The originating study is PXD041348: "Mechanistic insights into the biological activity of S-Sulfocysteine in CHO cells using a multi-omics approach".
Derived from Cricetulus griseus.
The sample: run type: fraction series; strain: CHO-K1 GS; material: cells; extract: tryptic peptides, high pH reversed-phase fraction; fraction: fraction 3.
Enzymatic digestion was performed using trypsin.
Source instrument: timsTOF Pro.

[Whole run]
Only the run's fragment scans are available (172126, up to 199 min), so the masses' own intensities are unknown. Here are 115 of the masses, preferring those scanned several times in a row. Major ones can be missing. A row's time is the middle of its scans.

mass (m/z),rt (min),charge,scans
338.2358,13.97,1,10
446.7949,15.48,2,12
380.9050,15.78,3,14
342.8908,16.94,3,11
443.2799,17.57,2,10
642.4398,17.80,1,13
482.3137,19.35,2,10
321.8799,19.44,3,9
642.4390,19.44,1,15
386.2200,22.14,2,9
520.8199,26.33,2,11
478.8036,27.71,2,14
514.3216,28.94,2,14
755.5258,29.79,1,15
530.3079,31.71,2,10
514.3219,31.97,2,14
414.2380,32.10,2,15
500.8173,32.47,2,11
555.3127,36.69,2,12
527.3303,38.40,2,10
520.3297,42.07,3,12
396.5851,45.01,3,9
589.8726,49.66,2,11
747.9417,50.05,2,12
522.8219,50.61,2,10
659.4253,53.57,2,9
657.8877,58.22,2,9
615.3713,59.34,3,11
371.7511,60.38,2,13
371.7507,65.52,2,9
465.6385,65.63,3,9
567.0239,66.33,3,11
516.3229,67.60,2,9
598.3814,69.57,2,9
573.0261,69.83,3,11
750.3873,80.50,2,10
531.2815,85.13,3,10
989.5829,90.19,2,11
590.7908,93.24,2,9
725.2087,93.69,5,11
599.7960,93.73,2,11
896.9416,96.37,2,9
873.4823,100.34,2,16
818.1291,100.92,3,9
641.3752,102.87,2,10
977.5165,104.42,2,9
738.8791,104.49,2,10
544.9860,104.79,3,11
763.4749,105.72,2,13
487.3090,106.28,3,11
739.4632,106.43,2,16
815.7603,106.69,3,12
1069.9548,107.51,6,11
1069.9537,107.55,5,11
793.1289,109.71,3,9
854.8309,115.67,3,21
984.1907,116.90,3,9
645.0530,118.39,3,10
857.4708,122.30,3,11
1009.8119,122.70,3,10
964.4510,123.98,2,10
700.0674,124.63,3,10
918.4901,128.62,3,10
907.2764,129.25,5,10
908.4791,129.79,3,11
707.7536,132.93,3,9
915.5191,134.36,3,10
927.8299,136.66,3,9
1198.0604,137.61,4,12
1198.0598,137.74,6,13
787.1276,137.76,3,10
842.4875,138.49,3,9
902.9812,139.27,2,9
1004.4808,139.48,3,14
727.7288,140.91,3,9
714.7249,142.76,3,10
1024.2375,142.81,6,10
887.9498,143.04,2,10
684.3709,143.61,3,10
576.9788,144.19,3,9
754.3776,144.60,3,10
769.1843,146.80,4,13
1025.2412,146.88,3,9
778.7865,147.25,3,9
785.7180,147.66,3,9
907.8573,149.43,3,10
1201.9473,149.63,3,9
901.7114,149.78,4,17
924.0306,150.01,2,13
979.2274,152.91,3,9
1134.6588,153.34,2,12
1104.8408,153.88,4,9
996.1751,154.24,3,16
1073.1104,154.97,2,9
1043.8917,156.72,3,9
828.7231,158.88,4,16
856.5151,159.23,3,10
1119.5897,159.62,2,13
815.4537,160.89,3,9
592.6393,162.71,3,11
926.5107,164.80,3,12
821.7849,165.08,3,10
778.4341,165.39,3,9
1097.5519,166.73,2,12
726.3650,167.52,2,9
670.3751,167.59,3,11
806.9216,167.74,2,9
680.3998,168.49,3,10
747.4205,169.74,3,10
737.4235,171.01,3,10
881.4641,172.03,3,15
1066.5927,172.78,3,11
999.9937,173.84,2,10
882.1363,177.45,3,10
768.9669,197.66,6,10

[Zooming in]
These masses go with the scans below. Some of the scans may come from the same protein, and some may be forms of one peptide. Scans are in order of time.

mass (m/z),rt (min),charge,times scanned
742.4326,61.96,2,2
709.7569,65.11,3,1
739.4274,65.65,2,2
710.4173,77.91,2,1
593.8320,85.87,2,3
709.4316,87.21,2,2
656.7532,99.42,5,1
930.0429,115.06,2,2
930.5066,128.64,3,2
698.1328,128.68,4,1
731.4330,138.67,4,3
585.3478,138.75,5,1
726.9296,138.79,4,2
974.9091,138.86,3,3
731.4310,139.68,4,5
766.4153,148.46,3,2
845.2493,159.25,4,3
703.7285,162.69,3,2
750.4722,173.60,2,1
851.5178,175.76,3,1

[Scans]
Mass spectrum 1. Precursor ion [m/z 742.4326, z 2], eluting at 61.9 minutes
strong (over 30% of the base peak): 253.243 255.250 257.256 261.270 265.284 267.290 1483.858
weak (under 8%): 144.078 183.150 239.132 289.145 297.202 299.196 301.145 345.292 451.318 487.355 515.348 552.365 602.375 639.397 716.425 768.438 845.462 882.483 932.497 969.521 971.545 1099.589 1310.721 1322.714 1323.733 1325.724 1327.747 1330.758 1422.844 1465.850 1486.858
Peak annotations: y1 (451.318) | y2 (552.365) | y3 (639.397) | y4 (768.438) | y5 (882.483) | y6 (969.521) | b2 (515.348) | b3 (602.375) | b4 (716.425) | b5 (845.462) | b6 (932.497) | a2 (487.355) | precursor (1483.858)
First choice: [TMTpro]-PISNESTK[TMTpro], fairly high, 90%
Protein: Conserved oligomeric Golgi complex subunit 2 (Cog2, A0A8C2QJK9)

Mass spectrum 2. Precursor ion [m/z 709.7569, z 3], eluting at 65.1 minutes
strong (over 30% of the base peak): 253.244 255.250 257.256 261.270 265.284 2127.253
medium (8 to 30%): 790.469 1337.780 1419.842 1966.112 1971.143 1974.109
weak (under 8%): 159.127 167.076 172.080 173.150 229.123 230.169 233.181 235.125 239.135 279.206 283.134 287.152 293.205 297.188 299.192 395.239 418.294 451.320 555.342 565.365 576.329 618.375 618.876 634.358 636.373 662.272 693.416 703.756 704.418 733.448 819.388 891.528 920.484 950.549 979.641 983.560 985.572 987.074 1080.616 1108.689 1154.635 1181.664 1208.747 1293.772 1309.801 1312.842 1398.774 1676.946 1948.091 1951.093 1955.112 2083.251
Peak annotations: y1 (451.320) | y2 (565.365) | y3 (693.416) | y4 (790.469) | y5 (891.528) | b1 (418.294) | b3 (979.641) | b4 (1108.689) | b5++ (618.876) | b6 (1337.780) | b9 (1676.946) | a6 (1309.801) | precursor-H2O+++ (703.756) | precursor (2127.253)
First choice: [TMTpro]-LK[TMTpro]EEQTPQNK[TMTpro], fairly high, 90%
Protein: L-lactate dehydrogenase (I79_017480, G3I255)

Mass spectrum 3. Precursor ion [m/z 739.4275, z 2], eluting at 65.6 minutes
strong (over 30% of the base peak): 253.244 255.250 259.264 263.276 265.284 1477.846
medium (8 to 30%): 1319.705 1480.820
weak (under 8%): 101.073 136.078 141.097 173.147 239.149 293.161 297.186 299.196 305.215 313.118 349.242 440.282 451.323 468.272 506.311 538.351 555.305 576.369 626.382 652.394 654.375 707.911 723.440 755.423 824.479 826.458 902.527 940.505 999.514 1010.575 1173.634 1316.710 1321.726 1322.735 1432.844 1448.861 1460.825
Peak annotations: y1 (451.323) | y2 (538.351) | y3 (652.394) | y4 (723.440) | y5 (824.479) | y7 (1010.575) | b1 (468.272) | b2 (555.305) | b3 (654.375) | b4 (755.423) | b5 (826.458) | b6 (940.505) | a1 (440.282) | a3 (626.382) | precursor (1477.846) | Y immonium (136.078) | whole tag (305.215)
First choice: [TMTpro]-YSVTANSK[TMTpro], fairly high, 90%
Protein: L-lactate dehydrogenase (I79_017480, G3I255)

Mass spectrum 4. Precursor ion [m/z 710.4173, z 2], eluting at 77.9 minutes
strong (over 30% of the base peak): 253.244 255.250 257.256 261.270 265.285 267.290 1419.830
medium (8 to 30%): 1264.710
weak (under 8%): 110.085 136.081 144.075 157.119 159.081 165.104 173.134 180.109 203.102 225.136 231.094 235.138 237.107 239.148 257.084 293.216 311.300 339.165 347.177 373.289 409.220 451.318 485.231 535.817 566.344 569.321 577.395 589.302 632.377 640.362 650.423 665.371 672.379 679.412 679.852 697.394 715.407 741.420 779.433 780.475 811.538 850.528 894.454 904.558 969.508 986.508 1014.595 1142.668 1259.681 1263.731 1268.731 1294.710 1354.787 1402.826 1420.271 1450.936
Peak annotations: y1 (451.318) | y2 (566.344) | y4 (780.475) | y6 (1014.595) | b2 (569.321) | b3 (640.362) | b4 (741.420) | b6 (969.508) | precursor (1419.830)
First choice: [TMTpro]-TYATIDK[TMTpro], fairly high, 90%
Protein: Conserved oligomeric Golgi complex subunit 2 (Cog2, A0A8C2QJK9)

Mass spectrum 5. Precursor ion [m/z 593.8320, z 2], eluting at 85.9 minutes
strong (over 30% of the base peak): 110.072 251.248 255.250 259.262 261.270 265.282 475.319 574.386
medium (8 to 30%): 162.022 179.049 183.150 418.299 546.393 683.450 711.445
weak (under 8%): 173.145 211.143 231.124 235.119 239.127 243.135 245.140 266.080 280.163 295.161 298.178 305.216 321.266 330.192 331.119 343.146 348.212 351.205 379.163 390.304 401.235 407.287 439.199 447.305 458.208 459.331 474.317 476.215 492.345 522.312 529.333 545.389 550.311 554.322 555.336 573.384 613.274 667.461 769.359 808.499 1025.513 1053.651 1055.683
Peak annotations: y1 (179.049) | y2 (266.080) | y3 (379.163) | y4 (476.215) | y5 (613.274) | y7 (769.359) | b1 (418.299) | b2 (475.319) | b3 (574.386) | b4 (711.445) | b5 (808.499) | y4-H2O (458.208) | a1 (390.304) | a3 (546.393) | a4 (683.450) | internal PL-CO (183.150) | internal PL (211.143) | internal HP (235.119) | H immonium (110.072) | whole tag (305.216)
First choice: [TMTpro]-LGVHPLSC[Carbamidomethyl], high, 99%
Protein: L-lactate dehydrogenase (I79_017480, G3I255)

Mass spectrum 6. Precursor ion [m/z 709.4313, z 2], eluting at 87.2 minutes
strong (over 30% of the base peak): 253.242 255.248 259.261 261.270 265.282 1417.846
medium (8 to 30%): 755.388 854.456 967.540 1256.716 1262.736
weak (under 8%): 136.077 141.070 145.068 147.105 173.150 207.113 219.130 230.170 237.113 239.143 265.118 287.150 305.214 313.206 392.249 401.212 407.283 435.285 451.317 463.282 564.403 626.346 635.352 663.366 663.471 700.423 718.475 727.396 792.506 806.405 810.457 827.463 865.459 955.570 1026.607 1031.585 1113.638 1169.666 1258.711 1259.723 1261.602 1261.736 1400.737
Peak annotations: y1 (451.317) | y2 (564.403) | y3 (663.471) | y4 (792.506) | y5 (955.570) | y6 (1026.607) | b1 (392.249) | b2 (463.282) | b3 (626.346) | b4 (755.388) | b5 (854.456) | b6 (967.540) | a2 (435.285) | a4 (727.396) | precursor-H2O++ (700.423) | precursor (1417.846) | Y immonium (136.077) | whole tag (305.214)
First choice: [TMTpro]-SAYEVIK[TMTpro], fairly high, 90%
Protein: L-lactate dehydrogenase (I79_017480, G3I255)

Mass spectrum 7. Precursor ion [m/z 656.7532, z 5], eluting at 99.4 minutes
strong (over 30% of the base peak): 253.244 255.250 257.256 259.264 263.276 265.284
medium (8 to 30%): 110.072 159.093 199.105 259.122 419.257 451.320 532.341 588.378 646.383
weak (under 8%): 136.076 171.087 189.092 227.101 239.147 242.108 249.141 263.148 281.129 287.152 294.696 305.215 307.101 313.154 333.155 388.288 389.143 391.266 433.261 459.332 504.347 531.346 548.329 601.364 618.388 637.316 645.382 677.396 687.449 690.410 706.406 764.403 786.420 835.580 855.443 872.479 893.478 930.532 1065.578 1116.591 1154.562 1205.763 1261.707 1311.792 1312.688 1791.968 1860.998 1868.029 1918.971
Peak annotations: y1 (451.320) | y2 (588.378) | y2++ (294.696) | y3 (687.449) | y5 (930.532) | b1 (419.257) | b2 (532.341) | b3 (646.383) | b5 (872.479) | a1 (391.266) | a2 (504.347) | a3 (618.388) | internal K[TMTpro]EQ (690.410) | H immonium (110.072) | W immonium (159.093) | whole tag (305.215)
First choice: [TMTpro]-NLNPELGTDTDK[TMTpro]EQWNEVHK[TMTpro], fairly high, 90%
Protein: L-lactate dehydrogenase (I79_017480, G3I255)

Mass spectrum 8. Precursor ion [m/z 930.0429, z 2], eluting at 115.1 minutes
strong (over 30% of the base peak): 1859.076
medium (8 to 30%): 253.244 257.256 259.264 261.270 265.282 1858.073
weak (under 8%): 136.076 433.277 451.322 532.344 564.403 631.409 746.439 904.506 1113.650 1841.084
Compared with scan 6, this peptide measures about 441.22 Da heavier. Recurring here: scan 6's y1 and y2. Moved by the same mass: that scan's b2 to 904.506 (b6 here).
Peak annotations: y1 (451.322) | y2 (564.403) | y7 (1113.650) | b1 (433.277) | b2 (532.344) | b3 (631.409) | b4 (746.439) | b6 (904.506) | precursor (1859.076) | Y immonium (136.076)
First choice: [TMTpro]-QVVDSAYEVIK[TMTpro], fairly high, 90%
Protein: L-lactate dehydrogenase (I79_017480, G3I255)

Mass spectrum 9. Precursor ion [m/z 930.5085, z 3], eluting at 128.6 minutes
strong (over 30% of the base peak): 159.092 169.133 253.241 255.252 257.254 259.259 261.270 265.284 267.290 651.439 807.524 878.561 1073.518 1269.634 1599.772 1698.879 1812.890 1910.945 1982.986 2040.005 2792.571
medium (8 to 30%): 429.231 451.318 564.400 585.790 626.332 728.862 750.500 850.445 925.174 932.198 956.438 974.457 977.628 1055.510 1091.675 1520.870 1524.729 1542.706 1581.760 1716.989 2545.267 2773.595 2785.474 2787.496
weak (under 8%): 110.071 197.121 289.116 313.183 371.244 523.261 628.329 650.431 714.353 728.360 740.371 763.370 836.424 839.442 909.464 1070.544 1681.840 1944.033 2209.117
Peak annotations: y1 (451.318) | y2 (564.400) | y3 (651.439) | y4 (750.500) | y5 (807.524) | y6 (878.561) | y7 (977.628) | y8 (1091.675) | y12 (1520.870) | y14 (1716.989) | b3 (628.329) | b7 (974.457) | b8 (1073.518) | b9++ (585.790) | b10 (1269.634) | b11++ (728.360) | b13 (1599.772) | b15 (1812.890) | b17 (1982.986) | b18 (2040.005) | b7-H2O (956.438) | b8-H2O (1055.510) | b12-H2O (1524.729) | b13-H2O (1581.760) | internal PVWSGV (626.332) | H immonium (110.071) | W immonium (159.092)
First choice: [TMTpro]-GEHGDSSVPVWSGVNVAGVSLK[TMTpro], high, 99%
Protein: L-lactate dehydrogenase (I79_017480, G3I255)

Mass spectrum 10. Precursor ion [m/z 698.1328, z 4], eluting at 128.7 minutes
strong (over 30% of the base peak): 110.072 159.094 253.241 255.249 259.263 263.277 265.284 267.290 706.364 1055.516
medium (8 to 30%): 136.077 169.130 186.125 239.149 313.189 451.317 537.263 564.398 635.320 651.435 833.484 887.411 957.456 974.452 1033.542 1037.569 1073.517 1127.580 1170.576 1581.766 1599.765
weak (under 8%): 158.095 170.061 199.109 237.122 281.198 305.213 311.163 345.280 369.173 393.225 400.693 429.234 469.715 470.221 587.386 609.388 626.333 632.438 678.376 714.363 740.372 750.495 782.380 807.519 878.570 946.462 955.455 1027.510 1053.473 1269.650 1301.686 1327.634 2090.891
Same neutral mass as scan 9, at another charge and at about the same time. The peaks in common include scan 9's b10, b13, y1, y2, y3, y4, y5 and y6.
Peak annotations: y1 (451.317) | y2 (564.398) | y3 (651.435) | y4 (750.495) | y5 (807.519) | y6 (878.570) | b5++ (400.693) | b6 (887.411) | b7 (974.452) | b8 (1073.517) | b8++ (537.263) | b9 (1170.576) | b10 (1269.650) | b10++ (635.320) | b13 (1599.765) | b5-H2O (782.380) | b8-H2O (1055.516) | b13-H2O (1581.766) | H immonium (110.072) | W immonium (159.094) | whole tag (305.213)
First choice: [TMTpro]-GEHGDSSVPVWSGVNVAGVSLK[TMTpro], high, 99%
Protein: L-lactate dehydrogenase (I79_017480, G3I255)

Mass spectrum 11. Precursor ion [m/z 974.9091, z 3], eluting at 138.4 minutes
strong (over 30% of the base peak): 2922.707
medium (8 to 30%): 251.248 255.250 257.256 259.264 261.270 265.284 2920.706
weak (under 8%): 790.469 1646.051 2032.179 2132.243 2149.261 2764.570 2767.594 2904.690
Peak annotations: y4 (790.469) | y13 (2149.261) | b9 (1646.051) | b12 (2032.179) | y13-NH3 (2132.243) | precursor (2922.707)
First choice: [TMTpro]-DQLIVNLLK[TMTpro]EEQTPQNK[TMTpro], fairly high, 90%
Protein: L-lactate dehydrogenase (I79_017480, G3I255)

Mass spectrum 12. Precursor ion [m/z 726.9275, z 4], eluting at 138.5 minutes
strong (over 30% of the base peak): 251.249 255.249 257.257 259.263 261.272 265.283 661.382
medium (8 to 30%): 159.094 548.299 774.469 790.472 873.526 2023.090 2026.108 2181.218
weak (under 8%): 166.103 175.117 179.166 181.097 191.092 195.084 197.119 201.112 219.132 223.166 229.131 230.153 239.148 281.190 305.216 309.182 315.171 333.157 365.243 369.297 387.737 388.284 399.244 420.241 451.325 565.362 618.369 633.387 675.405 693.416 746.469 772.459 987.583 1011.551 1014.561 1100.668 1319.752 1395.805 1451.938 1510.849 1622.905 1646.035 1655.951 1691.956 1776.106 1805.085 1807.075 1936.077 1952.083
Against scan 2, this peptide measures about 777.43 Da heavier. The peaks in common include that scan's y1, y2, y3 and y4.
Peak annotations: y1 (451.325) | y2 (565.362) | y3 (693.416) | y4 (790.472) | y9 (1691.956) | b1 (420.241) | b2 (548.299) | b3 (661.382) | b4 (774.469) | b5 (873.526) | b6 (987.583) | b7 (1100.668) | b9 (1646.035) | y3-H2O (675.405) | y4-H2O (772.459) | a3 (633.387) | a4 (746.469) | whole tag (305.216)
First choice: [TMTpro]-DQLIVNLLK[TMTpro]EEQT[Dehydrated]PQNK[TMTpro], low, 50% or [TMTpro]-DQLIVNLLK[TMTpro]E[Dehydrated]EQTPQNK[TMTpro], very low, 20% or [TMTpro]-DQLIVNLLK[TMTpro]EE[Dehydrated]QTPQNK[TMTpro], very low, 20%
Positional isomers that this scan does not fully resolve.
Protein: L-lactate dehydrogenase (I79_017480, G3I255)

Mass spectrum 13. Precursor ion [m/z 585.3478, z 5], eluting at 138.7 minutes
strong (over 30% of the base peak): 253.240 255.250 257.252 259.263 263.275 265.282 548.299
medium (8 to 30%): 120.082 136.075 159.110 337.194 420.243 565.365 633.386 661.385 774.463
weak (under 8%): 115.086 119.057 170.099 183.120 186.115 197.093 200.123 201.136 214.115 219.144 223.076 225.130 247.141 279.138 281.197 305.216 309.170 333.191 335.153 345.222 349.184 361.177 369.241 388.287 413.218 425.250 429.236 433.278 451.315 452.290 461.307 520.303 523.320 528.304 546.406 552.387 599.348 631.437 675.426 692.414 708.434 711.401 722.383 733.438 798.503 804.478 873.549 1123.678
Peak annotations: y1 (451.315) | y2 (565.365) | b1 (420.243) | b2 (548.299) | b3 (661.385) | b4 (774.463) | b5 (873.549) | a2 (520.303) | a3 (633.386) | whole tag (305.216)
First choice: [TMTpro]-DQLIVNLLK[TMTpro]EEQTPQNK[TMTpro], fairly high, 90%
Protein: L-lactate dehydrogenase (I79_017480, G3I255)

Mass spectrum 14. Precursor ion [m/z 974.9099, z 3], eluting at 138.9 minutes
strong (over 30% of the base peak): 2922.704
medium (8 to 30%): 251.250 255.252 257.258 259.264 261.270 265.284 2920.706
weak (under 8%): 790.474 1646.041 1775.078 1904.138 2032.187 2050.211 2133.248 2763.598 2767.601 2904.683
Same precursor as scan 11 and at about the same time. Recurring here: scan 11's b9, b12 and y4.
Peak annotations: y4 (790.474) | y12 (2050.211) | b9 (1646.041) | b10 (1775.078) | b11 (1904.138) | b12 (2032.187) | b13 (2133.248) | precursor (2922.704)
First choice: [TMTpro]-DQLIVNLLK[TMTpro]EEQTPQNK[TMTpro], fairly high, 90%
Protein: L-lactate dehydrogenase (I79_017480, G3I255)

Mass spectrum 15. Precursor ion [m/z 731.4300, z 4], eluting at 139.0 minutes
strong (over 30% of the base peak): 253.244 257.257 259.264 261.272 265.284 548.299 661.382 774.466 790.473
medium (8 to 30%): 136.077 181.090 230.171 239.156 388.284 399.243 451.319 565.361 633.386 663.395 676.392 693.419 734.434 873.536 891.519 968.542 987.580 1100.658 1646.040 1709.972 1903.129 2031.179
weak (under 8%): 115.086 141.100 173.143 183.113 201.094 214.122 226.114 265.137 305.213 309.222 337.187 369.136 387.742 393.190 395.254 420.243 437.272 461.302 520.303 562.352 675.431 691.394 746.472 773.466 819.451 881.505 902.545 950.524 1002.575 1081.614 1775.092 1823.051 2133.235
The same neutral mass as scan 13, in a different charge state and at about the same time. Shared peaks include that scan's b1, b2, b3, b4, b5, y1 and y2.
Peak annotations: y1 (451.319) | y2 (565.361) | y3 (693.419) | y4 (790.473) | y5 (891.519) | y9 (1709.972) | y10 (1823.051) | b1 (420.243) | b2 (548.299) | b3 (661.382) | b4 (774.466) | b5 (873.536) | b6 (987.580) | b7 (1100.658) | b9 (1646.040) | b10 (1775.092) | b13 (2133.235) | y3-NH3 (676.392) | a2 (520.303) | a3 (633.386) | a4 (746.472) | internal LK[TMTpro]E (675.431) | internal K[TMTpro]EE (691.394) | internal K[TMTpro]EEQ (819.451) | whole tag (305.213)
First choice: [TMTpro]-DQLIVNLLK[TMTpro]EEQTPQNK[TMTpro], high, 99%
Protein: L-lactate dehydrogenase (I79_017480, G3I255)

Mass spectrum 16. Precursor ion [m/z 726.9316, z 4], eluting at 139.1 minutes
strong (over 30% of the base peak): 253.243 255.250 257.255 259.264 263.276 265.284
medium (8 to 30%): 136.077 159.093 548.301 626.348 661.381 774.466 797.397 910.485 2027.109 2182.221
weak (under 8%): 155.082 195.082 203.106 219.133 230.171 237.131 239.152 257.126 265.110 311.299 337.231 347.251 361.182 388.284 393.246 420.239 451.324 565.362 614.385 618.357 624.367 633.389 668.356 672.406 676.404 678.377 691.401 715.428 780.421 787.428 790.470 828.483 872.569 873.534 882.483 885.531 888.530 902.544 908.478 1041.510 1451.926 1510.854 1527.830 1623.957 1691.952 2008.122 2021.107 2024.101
Peak annotations: y1 (451.324) | y2 (565.362) | y4 (790.470) | y9 (1691.952) | b1 (420.239) | b2 (548.301) | b3 (661.381) | b4 (774.466) | b5 (873.534) | a3 (633.389)
First choice: [TMTpro]-DQLIVNLLK[TMTpro]EEQT[Dehydrated]PQNK[TMTpro], very low, 20% or [TMTpro]-DQLIVNLLK[TMTpro]E[Dehydrated]EQTPQNK[TMTpro], very low, 10% or [TMTpro]-DQLIVNLLK[TMTpro]EE[Dehydrated]QTPQNK[TMTpro], very low, 10%
Positional isomers that this scan does not fully resolve.
Protein: L-lactate dehydrogenase (I79_017480, G3I255), if the peptide is right

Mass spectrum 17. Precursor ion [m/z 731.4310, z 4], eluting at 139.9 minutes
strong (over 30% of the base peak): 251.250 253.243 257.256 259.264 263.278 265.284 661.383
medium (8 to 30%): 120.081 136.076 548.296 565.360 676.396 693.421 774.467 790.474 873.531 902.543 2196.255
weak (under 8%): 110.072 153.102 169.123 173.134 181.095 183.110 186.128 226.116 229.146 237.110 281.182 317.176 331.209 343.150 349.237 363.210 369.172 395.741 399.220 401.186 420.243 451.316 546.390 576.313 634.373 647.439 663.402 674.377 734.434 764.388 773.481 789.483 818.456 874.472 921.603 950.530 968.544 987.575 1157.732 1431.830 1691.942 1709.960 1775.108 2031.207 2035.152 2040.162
The same precursor as scan 15. The peaks in common include that scan's b5, b6, b10, y1, y2, y3, y4 and y9.
Peak annotations: y1 (451.316) | y2 (565.360) | y3 (693.421) | y4 (790.474) | y4++ (395.741) | y9 (1709.960) | b1 (420.243) | b2 (548.296) | b3 (661.383) | b4 (774.467) | b5 (873.531) | b6 (987.575) | b10 (1775.108) | y3-NH3 (676.396) | y9-H2O (1691.942)
First choice: [TMTpro]-DQLIVNLLK[TMTpro]EEQTPQNK[TMTpro], high, 99%
Protein: L-lactate dehydrogenase (I79_017480, G3I255)

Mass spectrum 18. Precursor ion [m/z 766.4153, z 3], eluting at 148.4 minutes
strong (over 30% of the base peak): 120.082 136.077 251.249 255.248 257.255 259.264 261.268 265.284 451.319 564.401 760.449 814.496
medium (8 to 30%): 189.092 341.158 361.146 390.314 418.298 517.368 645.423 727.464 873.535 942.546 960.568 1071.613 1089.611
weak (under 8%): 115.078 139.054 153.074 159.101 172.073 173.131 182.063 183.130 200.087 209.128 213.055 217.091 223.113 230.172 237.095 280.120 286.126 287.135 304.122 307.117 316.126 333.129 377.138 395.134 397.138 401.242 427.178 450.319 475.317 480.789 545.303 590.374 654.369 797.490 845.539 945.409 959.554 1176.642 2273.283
Peak annotations: y1 (451.319) | y2 (564.401) | y3 (727.464) | y4 (814.496) | b1 (418.298) | b2 (517.368) | b3 (645.423) | b4 (760.449) | b5 (873.535) | b6 (960.568) | b7 (1089.611) | b8 (1176.642) | b6-H2O (942.546) | a5 (845.539) | F immonium (120.082) | Y immonium (136.077)
First choice: [TMTpro]-IVQDLSESC[Carbamidomethyl]FSYLK[TMTpro], high, 99%
Protein: Conserved oligomeric Golgi complex subunit 2 (Cog2, A0A8C2QJK9)

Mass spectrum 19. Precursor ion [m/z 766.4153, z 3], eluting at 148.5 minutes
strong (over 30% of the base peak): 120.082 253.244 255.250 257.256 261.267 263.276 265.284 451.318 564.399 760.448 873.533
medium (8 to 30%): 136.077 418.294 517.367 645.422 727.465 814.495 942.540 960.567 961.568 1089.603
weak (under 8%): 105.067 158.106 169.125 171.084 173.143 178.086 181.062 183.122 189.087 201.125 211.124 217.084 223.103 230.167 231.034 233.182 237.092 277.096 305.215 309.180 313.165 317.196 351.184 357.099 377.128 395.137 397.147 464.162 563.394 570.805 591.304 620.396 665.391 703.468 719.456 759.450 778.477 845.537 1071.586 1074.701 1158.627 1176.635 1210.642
The same precursor as scan 18 and at about the same time. Shared peaks include that scan's b5, b6, b7, b8, y1, y2, y3 and y4.
Peak annotations: y1 (451.318) | y2 (564.399) | y3 (727.465) | y4 (814.495) | y5 (961.568) | b1 (418.294) | b2 (517.367) | b3 (645.422) | b4 (760.448) | b5 (873.533) | b6 (960.567) | b7 (1089.603) | b8 (1176.635) | b6-H2O (942.540) | b7-H2O (1071.586) | b8-H2O (1158.627) | a5 (845.537) | internal SC[Carbamidomethyl]F-H2O (377.128) | internal SC[Carbamidomethyl]F (395.137) | F immonium (120.082) | Y immonium (136.077) | whole tag (305.215)
First choice: [TMTpro]-IVQDLSESC[Carbamidomethyl]FSYLK[TMTpro], high, 99%
Protein: Conserved oligomeric Golgi complex subunit 2 (Cog2, A0A8C2QJK9)

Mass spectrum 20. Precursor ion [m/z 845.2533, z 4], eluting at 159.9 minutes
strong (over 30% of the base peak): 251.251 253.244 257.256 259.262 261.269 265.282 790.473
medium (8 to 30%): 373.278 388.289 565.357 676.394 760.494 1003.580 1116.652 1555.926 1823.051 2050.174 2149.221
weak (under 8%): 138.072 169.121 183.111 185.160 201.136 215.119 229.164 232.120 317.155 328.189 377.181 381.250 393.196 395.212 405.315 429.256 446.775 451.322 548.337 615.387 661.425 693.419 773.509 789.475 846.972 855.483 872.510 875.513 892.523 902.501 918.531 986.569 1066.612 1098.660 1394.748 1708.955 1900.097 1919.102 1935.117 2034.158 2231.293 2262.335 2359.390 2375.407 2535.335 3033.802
Compared with scan 14, this peptide measures about 455.28 Da heavier. Shared peaks include that scan's y4 and y12. Moved by the same mass: scan 14's b11 to 2359.390 (b15 here).
Peak annotations: y1 (451.322) | y2 (565.357) | y3 (693.419) | y4 (790.473) | y9++ (855.483) | y10 (1823.051) | y12 (2050.174) | y13 (2149.221) | y14 (2262.335) | y15 (2375.407) | b3 (328.189) | b4 (760.494) | b5 (875.513) | b6 (1003.580) | b7 (1116.652) | b8++ (615.387) | b11 (1555.926) | b15 (2359.390) | y2-NH3 (548.337) | y3-NH3 (676.394) | y9-NH3++ (846.972) | y11-NH3 (1919.102) | y13-NH3++ (1066.612) | y18-NH3 (3033.802) | b5-H2O++ (429.256) | b7-H2O (1098.660) | internal LK[TMTpro]DQ (789.475)
First choice: [Acetyl]-ATLK[TMTpro]DQLIVNLLK[TMTpro]EEQTPQNK[TMTpro], high, 99%
Protein: L-lactate dehydrogenase (I79_017480, G3I255)

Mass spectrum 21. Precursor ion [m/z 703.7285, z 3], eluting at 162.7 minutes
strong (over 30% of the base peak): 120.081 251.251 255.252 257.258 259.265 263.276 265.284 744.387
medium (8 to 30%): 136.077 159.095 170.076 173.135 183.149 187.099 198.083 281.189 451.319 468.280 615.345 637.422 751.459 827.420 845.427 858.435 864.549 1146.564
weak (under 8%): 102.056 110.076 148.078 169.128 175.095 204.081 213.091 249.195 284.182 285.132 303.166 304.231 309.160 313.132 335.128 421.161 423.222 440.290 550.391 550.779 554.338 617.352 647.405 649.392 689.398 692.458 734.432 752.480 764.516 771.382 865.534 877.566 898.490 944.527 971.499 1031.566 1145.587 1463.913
Peak annotations: y1 (451.319) | y2 (550.391) | y3 (637.422) | y4 (751.459) | y5 (864.549) | b1 (468.280) | b2 (615.345) | b3 (744.387) | b4 (845.427) | b7 (1146.564) | y4-NH3 (734.432) | b4-H2O (827.420) | a1 (440.290) | E immonium (102.056) | F immonium (120.081) | Y immonium (136.077)
First choice: [TMTpro]-YFETVSDVLNSVK[TMTpro], high, 99%
Protein: Conserved oligomeric Golgi complex subunit 2 (Cog2, A0A8C2QJK9)

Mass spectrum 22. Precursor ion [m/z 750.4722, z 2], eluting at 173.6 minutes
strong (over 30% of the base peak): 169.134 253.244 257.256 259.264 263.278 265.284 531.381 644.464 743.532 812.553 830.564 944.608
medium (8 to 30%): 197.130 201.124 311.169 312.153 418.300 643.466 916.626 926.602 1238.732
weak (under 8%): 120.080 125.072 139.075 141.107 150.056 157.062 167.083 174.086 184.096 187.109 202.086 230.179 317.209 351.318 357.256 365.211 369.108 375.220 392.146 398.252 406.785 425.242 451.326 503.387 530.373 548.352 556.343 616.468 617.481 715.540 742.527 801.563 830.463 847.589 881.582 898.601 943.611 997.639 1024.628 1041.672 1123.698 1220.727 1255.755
Peak annotations: b1 (418.300) | b2 (531.381) | b3 (644.464) | b4 (743.532) | b5 (830.564) | b6 (944.608) | b9 (1255.755) | b5-H2O (812.553) | b6-H2O (926.602) | b7-NH3 (1024.628) | b8-NH3 (1123.698) | b9-NH3 (1238.732) | a2 (503.387) | a3 (616.468) | a4 (715.540) | internal PV-CO (169.134) | internal VS (187.109) | internal PV (197.130) | internal NPV (311.169) | internal PVD (312.153)
First choice: [TMTpro]-LLIVSNPVDIL, high, 98%
Protein: L-lactate dehydrogenase (I79_017480, G3I255)

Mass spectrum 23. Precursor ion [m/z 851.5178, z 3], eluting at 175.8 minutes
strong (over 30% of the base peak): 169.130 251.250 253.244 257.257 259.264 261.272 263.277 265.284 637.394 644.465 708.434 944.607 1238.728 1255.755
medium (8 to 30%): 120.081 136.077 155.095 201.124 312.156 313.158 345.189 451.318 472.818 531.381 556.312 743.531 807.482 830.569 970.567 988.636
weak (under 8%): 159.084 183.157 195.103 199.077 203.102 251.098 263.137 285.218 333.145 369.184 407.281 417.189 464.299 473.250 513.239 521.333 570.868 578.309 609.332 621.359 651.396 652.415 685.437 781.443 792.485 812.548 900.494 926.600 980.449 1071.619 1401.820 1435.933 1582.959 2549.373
Relative to scan 22, this peptide measures about 1052.60 Da heavier. The peaks in common include that scan's b2, b3, b4, b5, b6 and b9.
Peak annotations: y1 (451.318) | y2 (637.394) | y3 (708.434) | y5 (970.567) | y6 (1071.619) | b2 (531.381) | b3 (644.465) | b4 (743.531) | b5 (830.569) | b6 (944.607) | b9 (1255.755) | b12 (1582.959) | b5-H2O (812.548) | b6-H2O (926.600) | b9-NH3 (1238.728) | internal PVD (312.156) | Y immonium (136.077)
First choice: [TMTpro]-LLIVSNPVDILTYVAWK[TMTpro], fairly high, 90% or [TMTpro]-ILIVSNPVDILTYVAWK[TMTpro], very low, 10%
These differ only by I and L, which have the same mass.
Protein: L-lactate dehydrogenase (I79_017480, G3I255)

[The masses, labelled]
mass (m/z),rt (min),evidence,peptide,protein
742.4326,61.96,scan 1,[TMTpro]-PISNESTK[TMTpro],Cog2
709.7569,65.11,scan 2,[TMTpro]-LK[TMTpro]EEQTPQNK[TMTpro],L-lactate dehydrogenase (G3I255)
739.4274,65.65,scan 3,[TMTpro]-YSVTANSK[TMTpro],L-lactate dehydrogenase (G3I255)
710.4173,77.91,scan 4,[TMTpro]-TYATIDK[TMTpro],Cog2
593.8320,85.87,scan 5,[TMTpro]-LGVHPLSC[Carbamidomethyl],L-lactate dehydrogenase (G3I255)
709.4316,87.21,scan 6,[TMTpro]-SAYEVIK[TMTpro],L-lactate dehydrogenase (G3I255)
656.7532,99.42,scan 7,[TMTpro]-NLNPELGTDTDK[TMTpro]EQWNEVHK[TMTpro],L-lactate dehydrogenase (G3I255)
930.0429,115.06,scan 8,[TMTpro]-QVVDSAYEVIK[TMTpro],L-lactate dehydrogenase (G3I255)
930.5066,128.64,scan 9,[TMTpro]-GEHGDSSVPVWSGVNVAGVSLK[TMTpro],L-lactate dehydrogenase (G3I255)
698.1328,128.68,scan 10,[TMTpro]-GEHGDSSVPVWSGVNVAGVSLK[TMTpro],L-lactate dehydrogenase (G3I255)
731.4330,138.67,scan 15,[TMTpro]-DQLIVNLLK[TMTpro]EEQTPQNK[TMTpro],L-lactate dehydrogenase (G3I255)
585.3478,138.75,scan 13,[TMTpro]-DQLIVNLLK[TMTpro]EEQTPQNK[TMTpro],L-lactate dehydrogenase (G3I255)
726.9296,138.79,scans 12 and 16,[TMTpro]-DQLIVNLLK[TMTpro]EEQT[Dehydrated]PQNK[TMTpro] (site uncertain),L-lactate dehydrogenase (G3I255)
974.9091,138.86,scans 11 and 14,[TMTpro]-DQLIVNLLK[TMTpro]EEQTPQNK[TMTpro],L-lactate dehydrogenase (G3I255)
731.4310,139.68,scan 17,[TMTpro]-DQLIVNLLK[TMTpro]EEQTPQNK[TMTpro],L-lactate dehydrogenase (G3I255)
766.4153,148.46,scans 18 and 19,[TMTpro]-IVQDLSESC[Carbamidomethyl]FSYLK[TMTpro],Cog2
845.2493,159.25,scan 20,[Acetyl]-ATLK[TMTpro]DQLIVNLLK[TMTpro]EEQTPQNK[TMTpro],L-lactate dehydrogenase (G3I255)
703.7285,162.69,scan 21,[TMTpro]-YFETVSDVLNSVK[TMTpro],Cog2
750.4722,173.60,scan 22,[TMTpro]-LLIVSNPVDIL,L-lactate dehydrogenase (G3I255)
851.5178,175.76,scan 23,[TMTpro]-LLIVSNPVDILTYVAWK[TMTpro],L-lactate dehydrogenase (G3I255)

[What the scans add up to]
- Scans 1, 4, 18, 19 and 21: 4 peptides of Conserved oligomeric Golgi complex subunit 2 (Cog2, A0A8C2QJK9). These scans cover residues 233-239, 465-472, 563-576 and 638-650 of its 730 residues.
- Scans 2, 3, 5, 6, 7, 8, 9, 10, 11, 12, 13, 14, 15, 17, 20, 22 and 23: 11 peptides of L-lactate dehydrogenase (I79_017480, G3I255). These scans cover residues 31-51, 112-119, 162-178, 228-235 and 241-293 of its 382 residues. Scan 16 may belong here too.